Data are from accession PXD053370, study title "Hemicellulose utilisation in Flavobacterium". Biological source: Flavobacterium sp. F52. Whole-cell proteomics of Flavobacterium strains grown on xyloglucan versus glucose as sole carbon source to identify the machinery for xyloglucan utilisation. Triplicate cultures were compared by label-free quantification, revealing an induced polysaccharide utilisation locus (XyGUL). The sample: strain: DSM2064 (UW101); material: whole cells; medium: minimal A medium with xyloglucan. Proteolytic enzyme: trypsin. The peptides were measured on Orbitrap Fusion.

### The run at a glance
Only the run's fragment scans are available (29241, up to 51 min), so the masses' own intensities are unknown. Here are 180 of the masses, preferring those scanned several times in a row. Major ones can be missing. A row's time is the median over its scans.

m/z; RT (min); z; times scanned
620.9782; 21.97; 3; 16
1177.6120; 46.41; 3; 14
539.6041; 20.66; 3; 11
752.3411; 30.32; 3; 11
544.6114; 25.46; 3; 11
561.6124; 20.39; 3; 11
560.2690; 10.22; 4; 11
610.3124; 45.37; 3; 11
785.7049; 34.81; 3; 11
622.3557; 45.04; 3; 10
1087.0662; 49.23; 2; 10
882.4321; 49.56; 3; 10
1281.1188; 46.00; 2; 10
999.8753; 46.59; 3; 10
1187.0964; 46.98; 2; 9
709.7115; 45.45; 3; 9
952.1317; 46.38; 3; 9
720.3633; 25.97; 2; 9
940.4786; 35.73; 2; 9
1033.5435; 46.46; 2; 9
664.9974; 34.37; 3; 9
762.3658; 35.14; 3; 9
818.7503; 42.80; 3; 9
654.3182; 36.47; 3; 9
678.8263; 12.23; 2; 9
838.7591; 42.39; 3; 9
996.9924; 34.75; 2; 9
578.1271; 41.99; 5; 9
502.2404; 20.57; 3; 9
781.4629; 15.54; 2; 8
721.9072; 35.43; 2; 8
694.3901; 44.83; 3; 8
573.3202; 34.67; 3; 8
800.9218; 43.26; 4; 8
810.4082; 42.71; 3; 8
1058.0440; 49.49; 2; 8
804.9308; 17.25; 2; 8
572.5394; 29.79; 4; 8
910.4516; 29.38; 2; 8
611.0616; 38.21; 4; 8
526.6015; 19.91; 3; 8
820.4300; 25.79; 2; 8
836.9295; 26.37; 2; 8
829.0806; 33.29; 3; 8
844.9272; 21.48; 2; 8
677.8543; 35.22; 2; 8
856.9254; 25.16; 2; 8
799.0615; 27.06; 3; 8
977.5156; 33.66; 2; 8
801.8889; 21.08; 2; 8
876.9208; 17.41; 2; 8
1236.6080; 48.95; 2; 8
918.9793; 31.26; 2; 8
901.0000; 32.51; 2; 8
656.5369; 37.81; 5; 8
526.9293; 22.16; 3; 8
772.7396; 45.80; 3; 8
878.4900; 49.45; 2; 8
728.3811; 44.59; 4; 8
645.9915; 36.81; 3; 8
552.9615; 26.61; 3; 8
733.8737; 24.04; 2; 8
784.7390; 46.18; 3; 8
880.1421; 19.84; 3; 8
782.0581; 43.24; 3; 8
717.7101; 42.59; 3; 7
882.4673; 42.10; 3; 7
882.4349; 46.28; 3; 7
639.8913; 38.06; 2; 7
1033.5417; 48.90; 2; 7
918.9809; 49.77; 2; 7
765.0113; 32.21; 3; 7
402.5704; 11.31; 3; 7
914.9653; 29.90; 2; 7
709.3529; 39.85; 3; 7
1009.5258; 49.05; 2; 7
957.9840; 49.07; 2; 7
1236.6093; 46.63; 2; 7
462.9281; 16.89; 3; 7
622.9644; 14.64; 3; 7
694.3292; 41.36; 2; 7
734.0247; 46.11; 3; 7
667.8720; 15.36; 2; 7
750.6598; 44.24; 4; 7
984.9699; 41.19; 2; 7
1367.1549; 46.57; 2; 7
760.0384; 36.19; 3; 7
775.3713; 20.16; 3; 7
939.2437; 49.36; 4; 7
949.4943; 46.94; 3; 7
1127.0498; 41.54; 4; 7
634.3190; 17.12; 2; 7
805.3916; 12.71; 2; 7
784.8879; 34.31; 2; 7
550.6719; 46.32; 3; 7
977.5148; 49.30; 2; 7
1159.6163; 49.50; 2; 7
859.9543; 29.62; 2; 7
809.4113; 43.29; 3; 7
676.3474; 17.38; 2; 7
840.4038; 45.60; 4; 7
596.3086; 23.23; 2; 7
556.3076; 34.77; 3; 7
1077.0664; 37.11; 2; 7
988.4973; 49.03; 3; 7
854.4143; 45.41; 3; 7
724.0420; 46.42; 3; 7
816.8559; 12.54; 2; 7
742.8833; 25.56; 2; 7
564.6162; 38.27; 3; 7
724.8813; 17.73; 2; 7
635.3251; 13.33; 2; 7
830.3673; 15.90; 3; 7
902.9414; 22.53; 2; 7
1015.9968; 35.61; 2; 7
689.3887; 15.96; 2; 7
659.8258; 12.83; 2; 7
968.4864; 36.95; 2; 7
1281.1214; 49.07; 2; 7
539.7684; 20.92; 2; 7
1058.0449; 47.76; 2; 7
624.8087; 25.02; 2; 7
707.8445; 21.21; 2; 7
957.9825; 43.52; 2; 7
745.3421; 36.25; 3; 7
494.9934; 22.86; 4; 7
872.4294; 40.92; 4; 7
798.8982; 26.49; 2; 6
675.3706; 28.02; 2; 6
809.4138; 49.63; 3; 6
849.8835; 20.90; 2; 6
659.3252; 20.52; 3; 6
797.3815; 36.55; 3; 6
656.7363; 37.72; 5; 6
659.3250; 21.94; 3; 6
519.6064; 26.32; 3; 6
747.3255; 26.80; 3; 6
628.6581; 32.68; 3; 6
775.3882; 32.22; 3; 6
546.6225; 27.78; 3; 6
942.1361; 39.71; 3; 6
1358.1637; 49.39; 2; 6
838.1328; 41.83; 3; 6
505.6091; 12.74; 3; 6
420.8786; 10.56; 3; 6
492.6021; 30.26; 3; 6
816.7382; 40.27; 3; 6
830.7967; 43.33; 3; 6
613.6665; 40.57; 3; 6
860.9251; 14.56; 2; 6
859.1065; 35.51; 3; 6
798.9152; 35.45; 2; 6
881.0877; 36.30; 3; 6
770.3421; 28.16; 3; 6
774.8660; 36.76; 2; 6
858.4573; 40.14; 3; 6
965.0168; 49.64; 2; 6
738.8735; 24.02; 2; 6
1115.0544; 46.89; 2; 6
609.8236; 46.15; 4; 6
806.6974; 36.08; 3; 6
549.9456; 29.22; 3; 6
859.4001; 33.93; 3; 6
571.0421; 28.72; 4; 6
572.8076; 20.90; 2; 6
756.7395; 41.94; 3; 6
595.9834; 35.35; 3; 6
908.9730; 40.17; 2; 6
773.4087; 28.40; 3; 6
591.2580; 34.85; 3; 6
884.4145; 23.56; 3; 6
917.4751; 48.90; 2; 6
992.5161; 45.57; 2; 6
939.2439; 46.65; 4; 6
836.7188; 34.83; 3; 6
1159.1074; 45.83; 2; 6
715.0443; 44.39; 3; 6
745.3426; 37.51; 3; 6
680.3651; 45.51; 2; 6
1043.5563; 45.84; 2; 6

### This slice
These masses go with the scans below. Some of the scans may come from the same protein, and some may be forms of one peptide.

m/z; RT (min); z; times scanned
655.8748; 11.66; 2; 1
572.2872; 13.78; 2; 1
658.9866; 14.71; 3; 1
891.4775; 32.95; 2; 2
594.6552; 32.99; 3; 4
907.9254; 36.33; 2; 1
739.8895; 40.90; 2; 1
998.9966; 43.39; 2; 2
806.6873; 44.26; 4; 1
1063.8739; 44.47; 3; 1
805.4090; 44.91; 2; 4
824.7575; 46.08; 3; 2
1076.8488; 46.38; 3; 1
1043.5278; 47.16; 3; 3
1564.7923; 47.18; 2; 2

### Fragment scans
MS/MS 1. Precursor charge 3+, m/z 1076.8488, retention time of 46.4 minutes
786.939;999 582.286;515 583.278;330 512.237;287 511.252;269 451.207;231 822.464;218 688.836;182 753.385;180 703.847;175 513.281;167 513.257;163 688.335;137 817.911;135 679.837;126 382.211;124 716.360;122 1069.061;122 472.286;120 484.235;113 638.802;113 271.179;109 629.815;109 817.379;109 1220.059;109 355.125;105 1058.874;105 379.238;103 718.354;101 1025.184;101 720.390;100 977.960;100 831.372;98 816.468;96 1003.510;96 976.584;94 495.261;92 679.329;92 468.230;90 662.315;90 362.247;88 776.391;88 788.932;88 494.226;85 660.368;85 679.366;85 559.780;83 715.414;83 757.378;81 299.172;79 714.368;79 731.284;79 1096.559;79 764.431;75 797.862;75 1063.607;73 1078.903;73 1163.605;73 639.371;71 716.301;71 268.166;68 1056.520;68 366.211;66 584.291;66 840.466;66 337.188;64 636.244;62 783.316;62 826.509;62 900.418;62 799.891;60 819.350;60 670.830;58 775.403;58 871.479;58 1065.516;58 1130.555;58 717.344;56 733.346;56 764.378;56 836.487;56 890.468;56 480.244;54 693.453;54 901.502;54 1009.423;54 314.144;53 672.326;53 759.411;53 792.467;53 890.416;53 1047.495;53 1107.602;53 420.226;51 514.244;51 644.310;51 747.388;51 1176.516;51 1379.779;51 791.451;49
Fragment matches: no ion series assigned
Potential peptides: no confident match

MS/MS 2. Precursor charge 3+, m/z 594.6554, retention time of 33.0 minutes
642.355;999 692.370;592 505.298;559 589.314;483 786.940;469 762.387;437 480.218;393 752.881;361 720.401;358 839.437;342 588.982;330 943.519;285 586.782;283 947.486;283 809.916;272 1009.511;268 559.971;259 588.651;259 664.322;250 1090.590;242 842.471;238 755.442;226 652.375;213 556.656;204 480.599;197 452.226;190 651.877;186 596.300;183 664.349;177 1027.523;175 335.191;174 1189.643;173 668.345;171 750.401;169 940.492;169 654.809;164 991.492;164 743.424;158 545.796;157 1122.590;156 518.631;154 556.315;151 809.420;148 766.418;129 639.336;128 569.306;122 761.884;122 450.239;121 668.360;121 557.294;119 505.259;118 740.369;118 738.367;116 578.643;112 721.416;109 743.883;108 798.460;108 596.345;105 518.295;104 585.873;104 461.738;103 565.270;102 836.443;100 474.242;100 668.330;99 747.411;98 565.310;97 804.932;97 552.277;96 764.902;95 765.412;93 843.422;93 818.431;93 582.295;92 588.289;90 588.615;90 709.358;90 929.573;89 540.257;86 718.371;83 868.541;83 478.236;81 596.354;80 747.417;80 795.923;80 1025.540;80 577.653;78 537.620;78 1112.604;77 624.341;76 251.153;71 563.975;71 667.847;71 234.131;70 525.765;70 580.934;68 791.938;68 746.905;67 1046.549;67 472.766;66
Fragment matches: 505.298 (y_5); 642.355 (y_6 +H); 755.442 (y_7 +L); 842.471 (y_8 +S); 943.519 (y_9 +T); 1090.590 (y_10 +F); 545.796 (y_10++); 1189.643 (y_11 +V); 651.877 (y_12++ +I); 720.401 (y_13++ +H); 556.315 (y_15+++ +NL); 480.218 (b_4); 692.370 (b_6 +IV); 839.437 (b_7 +F); 940.492 (b_8 +T); 1027.523 (b_9 +S); 639.336 (b_11++ +LH); 667.847 (b_12++ +G); 718.371 (b_13++ +T); 761.884 (b_14++ +S); 818.431 (b_15++ +I); 624.341 (y_6-H2O); 461.738 (b_8-H2O++); 1009.511 (b_9-H2O); 505.259 (b_9-H2O++); 1122.590 (b_10-H2O); 709.358 (b_13-H2O++); 752.881 (b_14-H2O++); 809.420 (b_15-H2O++); 809.916 (b_15-NH3++); 452.226 (a_4); 588.651 (precursor-H2O+++); 588.982 (precursor-NH3+++); 589.314 (precursor-NH3+++ M+1); 652.375 (y_12++ M+1)
Potential peptides:
- DNLHIVFTSLHGTSIK (99%)

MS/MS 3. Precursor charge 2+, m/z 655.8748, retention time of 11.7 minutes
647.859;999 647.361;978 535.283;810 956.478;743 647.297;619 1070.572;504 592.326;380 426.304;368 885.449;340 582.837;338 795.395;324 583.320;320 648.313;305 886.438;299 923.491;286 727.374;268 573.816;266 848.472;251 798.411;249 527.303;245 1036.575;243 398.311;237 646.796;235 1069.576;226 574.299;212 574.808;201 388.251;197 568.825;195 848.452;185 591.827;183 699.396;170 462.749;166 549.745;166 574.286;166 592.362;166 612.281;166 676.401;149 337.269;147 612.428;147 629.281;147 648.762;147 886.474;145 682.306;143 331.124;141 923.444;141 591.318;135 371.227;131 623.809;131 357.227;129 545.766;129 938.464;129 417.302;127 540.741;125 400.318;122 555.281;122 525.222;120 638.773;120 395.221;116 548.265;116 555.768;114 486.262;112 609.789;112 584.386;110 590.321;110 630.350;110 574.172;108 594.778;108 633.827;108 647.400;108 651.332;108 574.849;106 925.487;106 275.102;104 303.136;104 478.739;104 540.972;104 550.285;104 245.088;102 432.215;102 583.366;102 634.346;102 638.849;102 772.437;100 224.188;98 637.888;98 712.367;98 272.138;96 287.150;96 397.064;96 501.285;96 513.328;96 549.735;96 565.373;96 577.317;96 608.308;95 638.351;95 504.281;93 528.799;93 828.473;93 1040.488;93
Fragment matches: 388.251 (y_3 +LQK); 590.321 (y_5 +SD); 727.374 (y_6 +H); 798.411 (y_7 +A); 885.449 (y_8 +S); 956.478 (y_9 +A); 478.739 (y_9++); 1069.576 (y_10 +I); 535.283 (y_10++); 591.827 (y_11++ +I); 426.304 (b_4); 584.386 (b_6 +SA); 923.491 (b_9 +HSD); 1036.575 (b_10 +L); 371.227 (y_3-NH3); 486.262 (y_4-NH3); 938.464 (y_9-H2O); 583.320 (y_11-NH3++); 573.816 (b_11-H2O++); 574.299 (b_11-NH3++); 398.311 (a_4); 647.361 (precursor-NH3++); 647.859 (precursor-NH3++ M+1)
Potential peptides:
- KIIASAHSDLQK (99%)

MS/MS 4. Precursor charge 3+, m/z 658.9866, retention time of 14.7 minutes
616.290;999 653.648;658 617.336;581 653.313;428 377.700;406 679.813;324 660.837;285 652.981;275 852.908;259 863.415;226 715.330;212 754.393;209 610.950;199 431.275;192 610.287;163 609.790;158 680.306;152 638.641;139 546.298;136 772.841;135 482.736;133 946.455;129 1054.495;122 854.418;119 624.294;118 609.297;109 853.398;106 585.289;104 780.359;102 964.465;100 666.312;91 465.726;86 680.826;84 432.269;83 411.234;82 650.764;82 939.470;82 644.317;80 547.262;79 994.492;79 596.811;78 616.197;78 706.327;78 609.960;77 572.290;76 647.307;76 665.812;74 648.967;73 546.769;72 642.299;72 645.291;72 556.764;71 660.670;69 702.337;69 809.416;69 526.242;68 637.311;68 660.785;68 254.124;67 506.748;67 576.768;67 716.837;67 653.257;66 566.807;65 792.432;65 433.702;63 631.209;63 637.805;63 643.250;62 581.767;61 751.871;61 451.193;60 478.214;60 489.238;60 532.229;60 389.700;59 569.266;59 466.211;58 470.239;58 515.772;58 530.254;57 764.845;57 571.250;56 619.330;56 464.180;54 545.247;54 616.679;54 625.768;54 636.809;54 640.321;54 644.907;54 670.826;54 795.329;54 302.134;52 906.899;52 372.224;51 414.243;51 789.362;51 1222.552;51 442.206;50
Fragment matches: 431.275 (y_4); 546.298 (y_5 +D); 617.336 (y_6 +A); 754.393 (y_7 +H); 377.700 (y_7++); 585.289 (y_11++); 702.337 (y_13++ +SF); 852.908 (y_16++ +PFG); 572.290 (b_5); 863.415 (b_8 +SFG); 964.465 (b_9 +T); 482.736 (b_9++); 546.769 (b_10++ +Q); 679.813 (b_12++ +EH); 715.330 (b_13++ +A); 772.841 (b_14++ +D); 414.243 (y_4-NH3); 433.702 (y_8-NH3++); 576.768 (y_11-NH3++); 254.124 (b_2-NH3); 642.299 (b_6-NH3); 789.362 (b_7-NH3); 946.455 (b_9-H2O); 706.327 (b_13-H2O++); 652.981 (precursor-H2O+++); 653.313 (precursor-NH3+++); 653.648 (precursor-NH3+++ M+1)
Potential peptides:
- NRPFGSFGTQEHADAGRK (99%)

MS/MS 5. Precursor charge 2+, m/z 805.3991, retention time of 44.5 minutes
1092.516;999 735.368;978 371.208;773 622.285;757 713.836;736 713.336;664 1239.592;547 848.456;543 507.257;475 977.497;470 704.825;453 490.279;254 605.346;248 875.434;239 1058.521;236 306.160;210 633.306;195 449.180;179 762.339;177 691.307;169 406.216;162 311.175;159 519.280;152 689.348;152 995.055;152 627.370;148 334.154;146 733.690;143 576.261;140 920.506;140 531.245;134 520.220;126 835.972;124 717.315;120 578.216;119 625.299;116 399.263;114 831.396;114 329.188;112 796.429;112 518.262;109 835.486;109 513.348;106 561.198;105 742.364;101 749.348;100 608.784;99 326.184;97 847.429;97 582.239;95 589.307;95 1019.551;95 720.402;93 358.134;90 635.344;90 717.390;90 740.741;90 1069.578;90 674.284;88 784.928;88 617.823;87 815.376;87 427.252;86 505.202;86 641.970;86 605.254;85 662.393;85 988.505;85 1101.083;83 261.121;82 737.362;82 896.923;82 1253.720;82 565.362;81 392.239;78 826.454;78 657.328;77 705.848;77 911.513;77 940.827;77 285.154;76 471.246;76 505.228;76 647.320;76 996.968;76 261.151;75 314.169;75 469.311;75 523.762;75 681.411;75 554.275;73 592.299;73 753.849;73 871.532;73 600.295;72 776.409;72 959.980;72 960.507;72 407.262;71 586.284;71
Fragment matches: 406.216 (y_3 +QMK); 507.257 (y_4 +T); 622.285 (y_5 +D); 735.368 (y_6 +L); 848.456 (y_7 +L); 977.497 (y_8 +E); 1092.516 (y_9 +D); 1239.592 (y_10 +F); 713.336 (y_11++ +W); 371.208 (b_3 +LAW); 633.306 (b_5 +FD); 762.339 (b_6 +E); 875.434 (b_7 +L); 988.505 (b_8 +L); 605.254 (y_5-NH3); 704.825 (y_11-NH3++); 847.429 (a_7); 306.160 (internal WF-CO); 334.154 (internal WF); 449.180 (internal WFD); 471.246 (internal DELL); 505.228 (internal FDEL); 520.220 (internal AWFD); 713.836 (y_11++ M+1)
Potential peptides:
- LAWFDELLDTQMK (70%)
- IAWFDELLDTQMK (30%)
I/L variants: identical fragment masses.

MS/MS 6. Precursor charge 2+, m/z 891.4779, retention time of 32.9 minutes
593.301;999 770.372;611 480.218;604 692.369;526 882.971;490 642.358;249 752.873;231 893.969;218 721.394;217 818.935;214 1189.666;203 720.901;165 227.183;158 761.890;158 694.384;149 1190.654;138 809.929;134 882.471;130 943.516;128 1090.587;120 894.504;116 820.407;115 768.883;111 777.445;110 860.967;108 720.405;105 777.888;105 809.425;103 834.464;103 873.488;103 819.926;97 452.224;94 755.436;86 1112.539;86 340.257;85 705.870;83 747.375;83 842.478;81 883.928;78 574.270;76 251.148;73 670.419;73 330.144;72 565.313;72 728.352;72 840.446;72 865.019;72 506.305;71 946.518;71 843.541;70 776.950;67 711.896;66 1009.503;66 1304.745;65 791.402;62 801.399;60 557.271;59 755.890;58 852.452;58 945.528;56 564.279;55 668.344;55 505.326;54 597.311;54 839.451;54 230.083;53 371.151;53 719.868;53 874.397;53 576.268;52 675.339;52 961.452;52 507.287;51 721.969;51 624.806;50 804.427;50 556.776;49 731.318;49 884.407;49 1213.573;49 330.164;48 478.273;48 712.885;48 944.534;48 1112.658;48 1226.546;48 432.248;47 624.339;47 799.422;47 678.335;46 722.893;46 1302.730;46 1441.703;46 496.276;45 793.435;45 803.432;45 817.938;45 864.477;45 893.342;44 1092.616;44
The same neutral mass as scan 2, in a different charge state and at about the same time. Recurring here: scan 2's b_14++, y_6, y_7, y_8, y_9, y_10, y_11 and y_13++.
Fragment matches: 642.358 (y_6); 755.436 (y_7 +L); 842.478 (y_8 +S); 943.516 (y_9 +T); 1090.587 (y_10 +F); 1189.666 (y_11 +V); 1302.730 (y_12 +I); 720.405 (y_13++ +H); 776.950 (y_14++ +L); 480.218 (b_4); 593.301 (b_5 +I); 692.369 (b_6 +V); 839.451 (b_7 +F); 761.890 (b_14++); 624.339 (y_6-H2O); 711.896 (y_13-NH3++); 576.268 (b_5-NH3); 675.339 (b_6-NH3); 1009.503 (b_9-H2O); 752.873 (b_14-H2O++); 809.425 (b_15-H2O++); 809.929 (b_15-NH3++); 452.224 (a_4); 565.313 (a_5); 882.471 (precursor-H2O++); 882.971 (precursor-NH3++); 251.148 (internal LH); 720.901 (y_13++ M+1); 777.445 (y_14++ M+1)
Potential peptides:
- DNLHIVFTSLHGTSIK (99%)

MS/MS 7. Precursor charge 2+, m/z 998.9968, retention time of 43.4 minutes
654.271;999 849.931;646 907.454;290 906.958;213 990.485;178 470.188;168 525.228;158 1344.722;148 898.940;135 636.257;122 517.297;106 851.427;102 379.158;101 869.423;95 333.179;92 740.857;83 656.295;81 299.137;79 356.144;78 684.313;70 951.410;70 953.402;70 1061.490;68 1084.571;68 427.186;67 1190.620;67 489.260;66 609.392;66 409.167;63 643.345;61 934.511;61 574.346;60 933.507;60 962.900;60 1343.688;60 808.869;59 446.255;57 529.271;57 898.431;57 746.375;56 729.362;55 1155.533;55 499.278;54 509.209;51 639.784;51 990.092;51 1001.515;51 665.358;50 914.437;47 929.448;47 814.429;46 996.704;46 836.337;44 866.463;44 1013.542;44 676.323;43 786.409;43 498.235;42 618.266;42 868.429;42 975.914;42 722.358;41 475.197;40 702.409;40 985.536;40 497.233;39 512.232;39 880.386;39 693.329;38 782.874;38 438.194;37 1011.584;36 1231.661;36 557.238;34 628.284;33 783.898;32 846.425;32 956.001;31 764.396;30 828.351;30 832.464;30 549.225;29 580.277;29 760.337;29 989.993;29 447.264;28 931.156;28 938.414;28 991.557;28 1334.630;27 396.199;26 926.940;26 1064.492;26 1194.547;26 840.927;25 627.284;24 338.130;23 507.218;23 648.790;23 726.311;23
Fragment matches: 333.179 (y_3 +ADK); 446.255 (y_4 +L); 517.297 (y_5 +A); 832.464 (y_8 +MAL); 933.507 (y_9 +T); 849.931 (y_16++); 906.958 (y_17++ +N); 299.137 (b_3 +SPN); 525.228 (b_5 +PE); 654.271 (b_6 +E); 880.386 (b_8 +PE); 951.410 (b_9 +A); 1064.492 (b_10 +L); 499.278 (y_5-H2O); 840.927 (y_16-H2O++); 898.431 (y_17-NH3++); 379.158 (b_4-NH3); 507.218 (b_5-H2O); 636.257 (b_6-H2O); 497.233 (a_5); 989.993 (precursor-H2O++); 990.485 (precursor-NH3++); 356.144 (internal PEE); 427.186 (internal EPEA); 470.188 (internal NPEE); 907.454 (y_17++ M+1); 934.511 (y_9 M+1)
Potential peptides:
- SPNPEEPEALTMALALADK (98%)

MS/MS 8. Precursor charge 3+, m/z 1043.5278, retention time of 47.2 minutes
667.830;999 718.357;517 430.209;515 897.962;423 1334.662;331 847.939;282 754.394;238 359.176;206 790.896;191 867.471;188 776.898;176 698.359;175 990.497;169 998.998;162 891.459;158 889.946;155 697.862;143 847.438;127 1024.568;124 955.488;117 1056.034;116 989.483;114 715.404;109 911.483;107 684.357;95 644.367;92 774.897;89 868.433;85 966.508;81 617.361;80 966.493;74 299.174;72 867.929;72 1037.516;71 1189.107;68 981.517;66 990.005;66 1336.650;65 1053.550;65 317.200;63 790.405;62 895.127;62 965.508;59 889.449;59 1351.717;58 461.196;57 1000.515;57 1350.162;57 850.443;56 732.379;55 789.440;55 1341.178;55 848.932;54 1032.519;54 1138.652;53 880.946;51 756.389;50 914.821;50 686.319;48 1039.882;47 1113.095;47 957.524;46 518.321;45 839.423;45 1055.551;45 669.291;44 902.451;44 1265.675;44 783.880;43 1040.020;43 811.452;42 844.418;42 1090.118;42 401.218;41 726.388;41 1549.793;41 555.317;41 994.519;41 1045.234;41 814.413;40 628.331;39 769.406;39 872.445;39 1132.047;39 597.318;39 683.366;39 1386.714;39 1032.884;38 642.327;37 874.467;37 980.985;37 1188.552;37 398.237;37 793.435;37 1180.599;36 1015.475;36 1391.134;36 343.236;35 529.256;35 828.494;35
Fragment matches: 617.361 (y_6); 874.467 (y_8 +QE); 989.483 (y_9 +D); 1334.662 (y_12 +PTF); 667.830 (y_12++); 718.357 (y_13++ +T); 774.897 (y_14++ +L); 867.929 (y_15++ +W); 1350.162 (y_24++); 359.176 (b_3 +MNI); 430.209 (b_4 +A); 754.394 (b_7 +PNI); 867.471 (b_8 +L); 981.517 (b_9 +N); 1265.675 (b_12 +AVN); 980.985 (y_17-NH3++); 1341.178 (y_24-H2O++); 850.443 (b_8-NH3); 1037.516 (precursor-H2O+++); 398.237 (internal LNAV); 401.218 (internal WLT); 868.433 (y_15++ M+1)
Potential peptides:
- MNIAPNILNAVNEWLTPTFDQETQAAVK (90%)

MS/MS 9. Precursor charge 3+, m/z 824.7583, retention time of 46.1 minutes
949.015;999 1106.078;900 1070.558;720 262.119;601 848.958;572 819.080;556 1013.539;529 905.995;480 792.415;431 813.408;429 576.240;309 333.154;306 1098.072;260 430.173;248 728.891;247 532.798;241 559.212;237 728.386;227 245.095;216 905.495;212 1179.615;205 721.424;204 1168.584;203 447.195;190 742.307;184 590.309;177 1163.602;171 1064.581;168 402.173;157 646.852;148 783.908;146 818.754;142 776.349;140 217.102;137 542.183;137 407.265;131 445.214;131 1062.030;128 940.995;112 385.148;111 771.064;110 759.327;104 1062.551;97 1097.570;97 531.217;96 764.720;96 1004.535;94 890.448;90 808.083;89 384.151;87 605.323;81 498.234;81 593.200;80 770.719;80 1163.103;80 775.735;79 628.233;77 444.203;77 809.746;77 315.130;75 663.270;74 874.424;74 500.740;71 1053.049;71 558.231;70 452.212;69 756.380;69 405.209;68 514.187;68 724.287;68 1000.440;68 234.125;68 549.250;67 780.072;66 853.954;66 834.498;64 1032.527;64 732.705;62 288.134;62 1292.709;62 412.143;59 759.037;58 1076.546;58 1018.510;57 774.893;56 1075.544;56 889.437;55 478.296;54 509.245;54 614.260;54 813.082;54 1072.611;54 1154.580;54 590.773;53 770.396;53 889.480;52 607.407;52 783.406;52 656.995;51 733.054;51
Fragment matches: 407.265 (y_3 +FIK); 478.296 (y_4 +A); 721.424 (y_6 +DK); 834.498 (y_7 +I); 1064.581 (y_9 +TE); 532.798 (y_9++); 1179.615 (y_10 +D); 590.309 (y_10++); 1292.709 (y_11 +I); 646.852 (y_11++); 728.386 (y_12++ +Y); 792.415 (y_13++ +Q); 848.958 (y_14++ +I); 905.495 (y_15++ +L); 949.015 (y_16++ +S); 1013.539 (y_17++ +E); 1070.558 (y_18++ +N); 1106.078 (y_19++ +A); 1163.103 (y_20++ +N); 775.735 (y_20+++); 262.119 (b_2 +FN); 333.154 (b_3 +A); 447.195 (b_4 +N); 576.240 (b_5 +E); 663.270 (b_6 +S); 776.349 (b_7 +L); 889.437 (b_8 +I); 1163.602 (b_20++); 783.406 (y_13-H2O++); 783.908 (y_13-NH3++); 1004.535 (y_17-H2O++); 1062.030 (y_18-NH3++); 1097.570 (y_19-NH3++); 245.095 (b_2-NH3); 430.173 (b_4-NH3); 558.231 (b_5-H2O); 559.212 (b_5-NH3); 759.327 (b_7-NH3); 1154.580 (b_20-H2O++); 234.125 (a_2); 818.754 (precursor-H2O+++); 819.080 (precursor-NH3+++); 315.130 (internal ANE); 405.209 (internal IQY); 444.203 (internal NESL); 728.891 (y_12++ M+1)
Potential peptides:
- FNANESLIQYIDTEIDKAFIK (50%)
- FNANESLIQYIDTELDKAFIK (50%)
I/L variants: identical fragment masses.

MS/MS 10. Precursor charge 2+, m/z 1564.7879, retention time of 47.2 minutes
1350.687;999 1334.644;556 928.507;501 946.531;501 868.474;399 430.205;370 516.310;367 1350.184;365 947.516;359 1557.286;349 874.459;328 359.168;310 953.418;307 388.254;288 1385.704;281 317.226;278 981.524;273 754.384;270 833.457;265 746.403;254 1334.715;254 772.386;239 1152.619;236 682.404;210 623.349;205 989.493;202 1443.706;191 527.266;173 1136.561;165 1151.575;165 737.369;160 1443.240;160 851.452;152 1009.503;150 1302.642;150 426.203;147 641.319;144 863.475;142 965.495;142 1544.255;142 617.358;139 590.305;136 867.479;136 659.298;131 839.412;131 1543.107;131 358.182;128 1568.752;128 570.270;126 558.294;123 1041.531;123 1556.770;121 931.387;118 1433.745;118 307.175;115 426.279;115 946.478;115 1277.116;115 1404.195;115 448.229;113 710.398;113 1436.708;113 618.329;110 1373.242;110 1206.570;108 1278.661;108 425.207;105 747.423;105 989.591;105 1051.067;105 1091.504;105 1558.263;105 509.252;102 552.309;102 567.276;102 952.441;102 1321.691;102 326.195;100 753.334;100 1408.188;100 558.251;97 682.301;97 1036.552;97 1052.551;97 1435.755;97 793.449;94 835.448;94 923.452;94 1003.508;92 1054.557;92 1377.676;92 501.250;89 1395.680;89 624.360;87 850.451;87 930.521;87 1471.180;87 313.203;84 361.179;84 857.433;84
The same neutral mass as scan 8, at another charge and at about the same time. The peaks in common include scan 8's b_7, b_8, b_9, y_6, y_8, y_9, y_12 and y_24++.
Fragment matches: 388.254 (y_4); 516.310 (y_5 +Q); 617.358 (y_6 +T); 746.403 (y_7 +E); 874.459 (y_8 +Q); 989.493 (y_9 +D); 1136.561 (y_10 +F); 1334.644 (y_12 +PT); 1350.184 (y_24++); 1385.704 (y_25++ +A); 359.168 (b_3 +MNI); 430.205 (b_4 +A); 527.266 (b_5 +P); 641.319 (b_6 +N); 754.384 (b_7 +I); 867.479 (b_8 +L); 981.524 (b_9 +N); 1052.551 (b_10 +A); 857.433 (y_8-NH3); 923.452 (y_16-H2O++); 1433.745 (y_26-NH3++); 509.252 (b_5-H2O); 737.369 (b_7-NH3); 850.451 (b_8-NH3); 1377.676 (b_13-NH3); 552.309 (internal PNILN); 623.349 (internal PNILNA); 1350.687 (y_24++ M+1)
Potential peptides:
- MNIAPNILNAVNEWLTPTFDQETQAAVK (99%)

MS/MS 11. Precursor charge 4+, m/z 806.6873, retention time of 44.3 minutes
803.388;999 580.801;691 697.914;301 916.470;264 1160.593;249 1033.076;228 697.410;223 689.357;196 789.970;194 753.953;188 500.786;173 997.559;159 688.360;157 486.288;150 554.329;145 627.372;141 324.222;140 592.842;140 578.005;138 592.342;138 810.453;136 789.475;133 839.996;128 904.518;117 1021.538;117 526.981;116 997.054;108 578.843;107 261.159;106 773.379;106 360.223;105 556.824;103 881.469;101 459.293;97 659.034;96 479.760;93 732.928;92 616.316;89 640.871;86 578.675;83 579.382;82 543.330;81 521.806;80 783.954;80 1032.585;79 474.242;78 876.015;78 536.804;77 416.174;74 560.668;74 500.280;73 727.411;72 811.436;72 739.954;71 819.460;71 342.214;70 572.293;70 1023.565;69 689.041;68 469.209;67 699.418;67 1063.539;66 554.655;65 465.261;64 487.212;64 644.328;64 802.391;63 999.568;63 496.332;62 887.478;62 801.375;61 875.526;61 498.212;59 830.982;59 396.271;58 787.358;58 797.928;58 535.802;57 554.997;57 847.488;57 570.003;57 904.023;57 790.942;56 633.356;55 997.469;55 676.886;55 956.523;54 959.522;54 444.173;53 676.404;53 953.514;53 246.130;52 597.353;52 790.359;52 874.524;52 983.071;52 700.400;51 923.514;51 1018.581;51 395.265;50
Fragment matches: 261.159 (y_2 +NK); 360.223 (y_3 +V); 459.293 (y_4 +V); 688.360 (y_7 +GGD); 803.388 (y_8 +N[Deamidated]); 916.470 (y_9 +I); 1063.539 (y_10 +F); 1160.593 (y_11 +P); 580.801 (y_11++); 616.316 (y_12++ +A); 999.568 (b_8); 500.280 (b_8++); 556.824 (b_9++ +L); 592.342 (b_10++ +A); 640.871 (b_11++ +P); 697.410 (b_12++ +I); 753.953 (b_13++ +L); 789.475 (b_14++ +A); 839.996 (b_15++ +T); 875.526 (b_16++ +A); 904.023 (b_17++ +G); 997.054 (b_19++ +AD); 1032.585 (b_20++ +A); 342.214 (y_3-H2O); 572.293 (y_11-NH3++); 830.982 (b_15-H2O++); 1023.565 (b_20-H2O++); 395.265 (internal ILAP); 592.842 (b_10++ M+1); 697.914 (b_12++ M+1); 789.970 (b_14++ M+1); 904.518 (b_17++ M+1); 997.559 (b_19++ M+1)
Potential peptides:
- KTNKDWLILAPILATAGADAPFIN[Deamidated]GGDVVNK (98%)

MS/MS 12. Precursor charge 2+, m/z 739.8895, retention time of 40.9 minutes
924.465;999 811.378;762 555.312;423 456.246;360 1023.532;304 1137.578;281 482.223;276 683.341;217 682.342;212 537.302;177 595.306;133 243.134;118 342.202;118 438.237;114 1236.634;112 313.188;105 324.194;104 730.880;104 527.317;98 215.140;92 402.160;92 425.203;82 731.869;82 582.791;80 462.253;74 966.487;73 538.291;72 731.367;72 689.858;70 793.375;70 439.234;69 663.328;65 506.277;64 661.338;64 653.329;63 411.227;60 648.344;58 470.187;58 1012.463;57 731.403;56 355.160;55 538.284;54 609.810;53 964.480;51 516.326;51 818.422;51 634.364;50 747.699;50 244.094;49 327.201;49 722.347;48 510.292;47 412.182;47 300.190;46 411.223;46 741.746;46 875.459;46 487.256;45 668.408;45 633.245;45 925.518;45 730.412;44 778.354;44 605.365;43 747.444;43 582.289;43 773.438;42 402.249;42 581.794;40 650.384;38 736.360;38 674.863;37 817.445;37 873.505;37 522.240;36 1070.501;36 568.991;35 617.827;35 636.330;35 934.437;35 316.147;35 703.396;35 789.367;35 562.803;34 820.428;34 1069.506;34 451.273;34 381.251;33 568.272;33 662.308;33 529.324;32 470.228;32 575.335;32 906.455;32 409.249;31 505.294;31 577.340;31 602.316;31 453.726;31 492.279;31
Fragment matches: 425.203 (y_3 +YDK); 482.223 (y_4 +G); 595.306 (y_5 +L); 682.342 (y_6 +S); 811.378 (y_7 +E); 924.465 (y_8 +I); 1023.532 (y_9 +V); 1137.578 (y_10 +N); 1236.634 (y_11 +V); 243.134 (b_2 +EI); 342.202 (b_3 +V); 456.246 (b_4 +N); 555.312 (b_5 +V); 793.375 (y_7-H2O); 906.455 (y_8-H2O); 453.726 (y_8-H2O++); 324.194 (b_3-H2O); 438.237 (b_4-H2O); 537.302 (b_5-H2O); 538.284 (b_5-NH3); 650.384 (b_6-H2O); 215.140 (a_2); 527.317 (a_5); 730.880 (precursor-H2O++); 731.367 (precursor-NH3++); 313.188 (internal VNV); 327.201 (internal IVN); 731.869 (precursor-NH3++ M+1)
Potential peptides:
- EIVNVIESLGYDK (99%)
Likely interfering peptide: SAQDLFDQLTDVK (2+, m/z 740.37): 402.160 (b_4); 462.253 (y_4); 575.335 (y_5); 662.308 (b_6); 703.396 (y_6); 818.422 (y_7)

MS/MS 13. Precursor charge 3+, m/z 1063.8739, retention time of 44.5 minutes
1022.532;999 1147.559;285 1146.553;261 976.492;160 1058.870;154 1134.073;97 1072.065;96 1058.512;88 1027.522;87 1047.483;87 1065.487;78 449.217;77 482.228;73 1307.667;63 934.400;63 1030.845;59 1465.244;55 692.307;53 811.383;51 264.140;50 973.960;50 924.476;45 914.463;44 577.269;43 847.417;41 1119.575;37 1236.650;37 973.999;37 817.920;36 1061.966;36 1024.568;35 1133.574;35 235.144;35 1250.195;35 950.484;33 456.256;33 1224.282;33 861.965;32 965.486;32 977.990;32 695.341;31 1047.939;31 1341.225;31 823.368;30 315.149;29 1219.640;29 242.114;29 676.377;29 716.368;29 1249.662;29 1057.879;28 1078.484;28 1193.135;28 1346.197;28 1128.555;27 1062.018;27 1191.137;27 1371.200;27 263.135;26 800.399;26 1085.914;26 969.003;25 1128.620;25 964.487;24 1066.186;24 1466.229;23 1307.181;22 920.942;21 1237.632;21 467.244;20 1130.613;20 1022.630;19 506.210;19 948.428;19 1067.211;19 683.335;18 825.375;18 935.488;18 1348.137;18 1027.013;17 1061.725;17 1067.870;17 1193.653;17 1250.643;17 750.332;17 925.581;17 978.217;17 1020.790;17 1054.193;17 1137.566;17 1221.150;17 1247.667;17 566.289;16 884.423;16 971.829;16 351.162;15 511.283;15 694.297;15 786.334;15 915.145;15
Relative to scan 12, the neutral mass is about 1710.84 Da heavier. The peaks in common include scan 12's y_4, y_7, y_8, y_10 and y_11.
Fragment matches: 482.228 (y_4); 811.383 (y_7 +ESL); 924.476 (y_8 +I); 1137.566 (y_10 +NV); 1236.650 (y_11 +V); 973.999 (y_17++); 1022.532 (y_18++ +P); 1072.065 (y_19++ +V); 1128.620 (y_20++ +I); 1221.150 (y_22++ +GQ); 1249.662 (y_23++ +G); 1307.181 (y_24++ +D); 1371.200 (y_25++ +Q); 914.463 (y_25+++); 976.492 (y_26+++ +W); 1030.845 (y_27+++ +Y); 263.135 (b_2 +VY); 449.217 (b_3 +W); 577.269 (b_4 +Q); 692.307 (b_5 +D); 934.400 (b_8 +GGQ); 1047.483 (b_9 +I); 1146.553 (b_10 +V); 920.942 (b_16++); 1027.013 (b_18++ +IV); 1133.574 (b_20++ +NV); 1119.575 (y_10-H2O); 1219.640 (y_11-NH3); 965.486 (y_17-NH3++); 1128.555 (b_10-H2O); 847.417 (b_15-H2O++); 1346.197 (b_24-NH3++); 235.144 (a_2); 1057.879 (precursor-H2O+++); 566.289 (internal PPQDK); 1147.559 (b_10 M+1)
Potential peptides:
- VYWQDGGQIVPPQDKEIVNVIESLGYDK (99%)

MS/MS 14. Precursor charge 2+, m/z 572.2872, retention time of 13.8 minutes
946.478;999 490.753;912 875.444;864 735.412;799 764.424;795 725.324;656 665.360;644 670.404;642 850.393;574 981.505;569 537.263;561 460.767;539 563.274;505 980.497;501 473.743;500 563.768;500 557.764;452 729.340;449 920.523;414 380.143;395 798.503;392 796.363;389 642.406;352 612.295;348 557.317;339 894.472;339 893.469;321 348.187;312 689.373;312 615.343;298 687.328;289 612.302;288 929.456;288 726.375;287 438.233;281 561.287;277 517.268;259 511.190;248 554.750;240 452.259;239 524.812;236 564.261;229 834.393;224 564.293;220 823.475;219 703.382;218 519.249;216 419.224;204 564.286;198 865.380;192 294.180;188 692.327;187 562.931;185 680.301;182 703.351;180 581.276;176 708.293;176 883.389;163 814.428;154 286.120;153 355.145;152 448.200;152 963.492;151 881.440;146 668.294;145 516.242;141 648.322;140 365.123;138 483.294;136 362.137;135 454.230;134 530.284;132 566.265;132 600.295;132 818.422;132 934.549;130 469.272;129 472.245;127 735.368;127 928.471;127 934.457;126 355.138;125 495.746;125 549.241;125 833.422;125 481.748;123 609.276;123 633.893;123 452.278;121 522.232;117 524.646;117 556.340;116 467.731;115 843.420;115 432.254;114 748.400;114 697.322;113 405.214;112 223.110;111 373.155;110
Fragment matches: 294.180 (y_2 +FK); 537.263 (y_4 +NE); 665.360 (y_5 +K); 764.424 (y_6 +V); 893.469 (y_7 +E); 980.497 (y_8 +S); 490.753 (y_8++); 380.143 (b_3 +YSE); 850.393 (b_7); 405.214 (y_3-H2O); 519.249 (y_4-H2O); 438.233 (y_7-H2O++); 481.748 (y_8-H2O++); 563.274 (precursor-H2O++); 563.768 (precursor-NH3++); 894.472 (y_7 M+1); 981.505 (y_8 M+1)
Potential peptides:
- YSEVKNEFK (99%)

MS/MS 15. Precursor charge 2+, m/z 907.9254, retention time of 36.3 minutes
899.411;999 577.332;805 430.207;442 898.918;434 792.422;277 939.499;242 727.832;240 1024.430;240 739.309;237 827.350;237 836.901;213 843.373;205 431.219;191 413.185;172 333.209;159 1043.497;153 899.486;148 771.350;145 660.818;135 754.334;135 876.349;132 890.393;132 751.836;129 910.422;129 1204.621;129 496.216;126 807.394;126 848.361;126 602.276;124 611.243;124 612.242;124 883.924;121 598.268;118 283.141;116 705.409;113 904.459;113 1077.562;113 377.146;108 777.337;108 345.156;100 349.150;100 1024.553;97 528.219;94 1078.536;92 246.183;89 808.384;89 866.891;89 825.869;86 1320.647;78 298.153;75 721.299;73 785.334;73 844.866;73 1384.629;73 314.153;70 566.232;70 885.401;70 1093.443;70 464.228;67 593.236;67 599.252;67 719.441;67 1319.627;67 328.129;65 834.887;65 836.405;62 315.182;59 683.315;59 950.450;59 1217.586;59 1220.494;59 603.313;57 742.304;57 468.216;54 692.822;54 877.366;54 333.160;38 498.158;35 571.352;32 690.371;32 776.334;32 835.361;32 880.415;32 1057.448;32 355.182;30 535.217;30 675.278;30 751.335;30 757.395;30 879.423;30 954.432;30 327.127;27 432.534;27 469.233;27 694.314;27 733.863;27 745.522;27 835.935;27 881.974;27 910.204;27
Fragment matches: no ion series assigned
Potential peptides: none found

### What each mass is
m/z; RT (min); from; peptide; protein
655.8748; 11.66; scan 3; KIIASAHSDLQK; -
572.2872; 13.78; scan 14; YSEVKNEFK; -
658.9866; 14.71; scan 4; NRPFGSFGTQEHADAGRK; -
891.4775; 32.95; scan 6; DNLHIVFTSLHGTSIK; Phosphoglucomutase (A0A444VW78)
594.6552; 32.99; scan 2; DNLHIVFTSLHGTSIK; Phosphoglucomutase (A0A444VW78)
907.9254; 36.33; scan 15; unlabelled; -
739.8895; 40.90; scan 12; EIVNVIESLGYDK; Phosphoglucomutase (A0A444VW78)
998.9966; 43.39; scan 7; SPNPEEPEALTMALALADK; Phosphoglucomutase (A0A444VW78)
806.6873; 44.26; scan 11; KTNKDWLILAPILATAGADAPFIN[Deamidated]GGDVVNK; -
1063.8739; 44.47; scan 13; VYWQDGGQIVPPQDKEIVNVIESLGYDK; Phosphoglucomutase (A0A444VW78)
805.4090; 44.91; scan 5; LAWFDELLDTQMK (I or L uncertain); SnoaL-like domain-containing protein (A0AAC9CYB3)
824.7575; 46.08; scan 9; FNANESLIQYIDTEIDKAFIK (I or L uncertain); Phosphoglucomutase (A0A444VW78)
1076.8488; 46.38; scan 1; unlabelled; -
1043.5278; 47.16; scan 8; MNIAPNILNAVNEWLTPTFDQETQAAVK; Phosphoglucomutase (A0A444VW78)
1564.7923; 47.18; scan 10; MNIAPNILNAVNEWLTPTFDQETQAAVK; Phosphoglucomutase (A0A444VW78)

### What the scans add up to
- Scans 2, 6, 7, 8, 9, 10, 12 and 13: 6 peptides of Phosphoglucomutase (NU08_3235, A0A444VW78, Flavobacterium anhuiense). These scans cover residues 1-28, 160-187, 190-210, 226-241 and 273-291 of its 575 residues.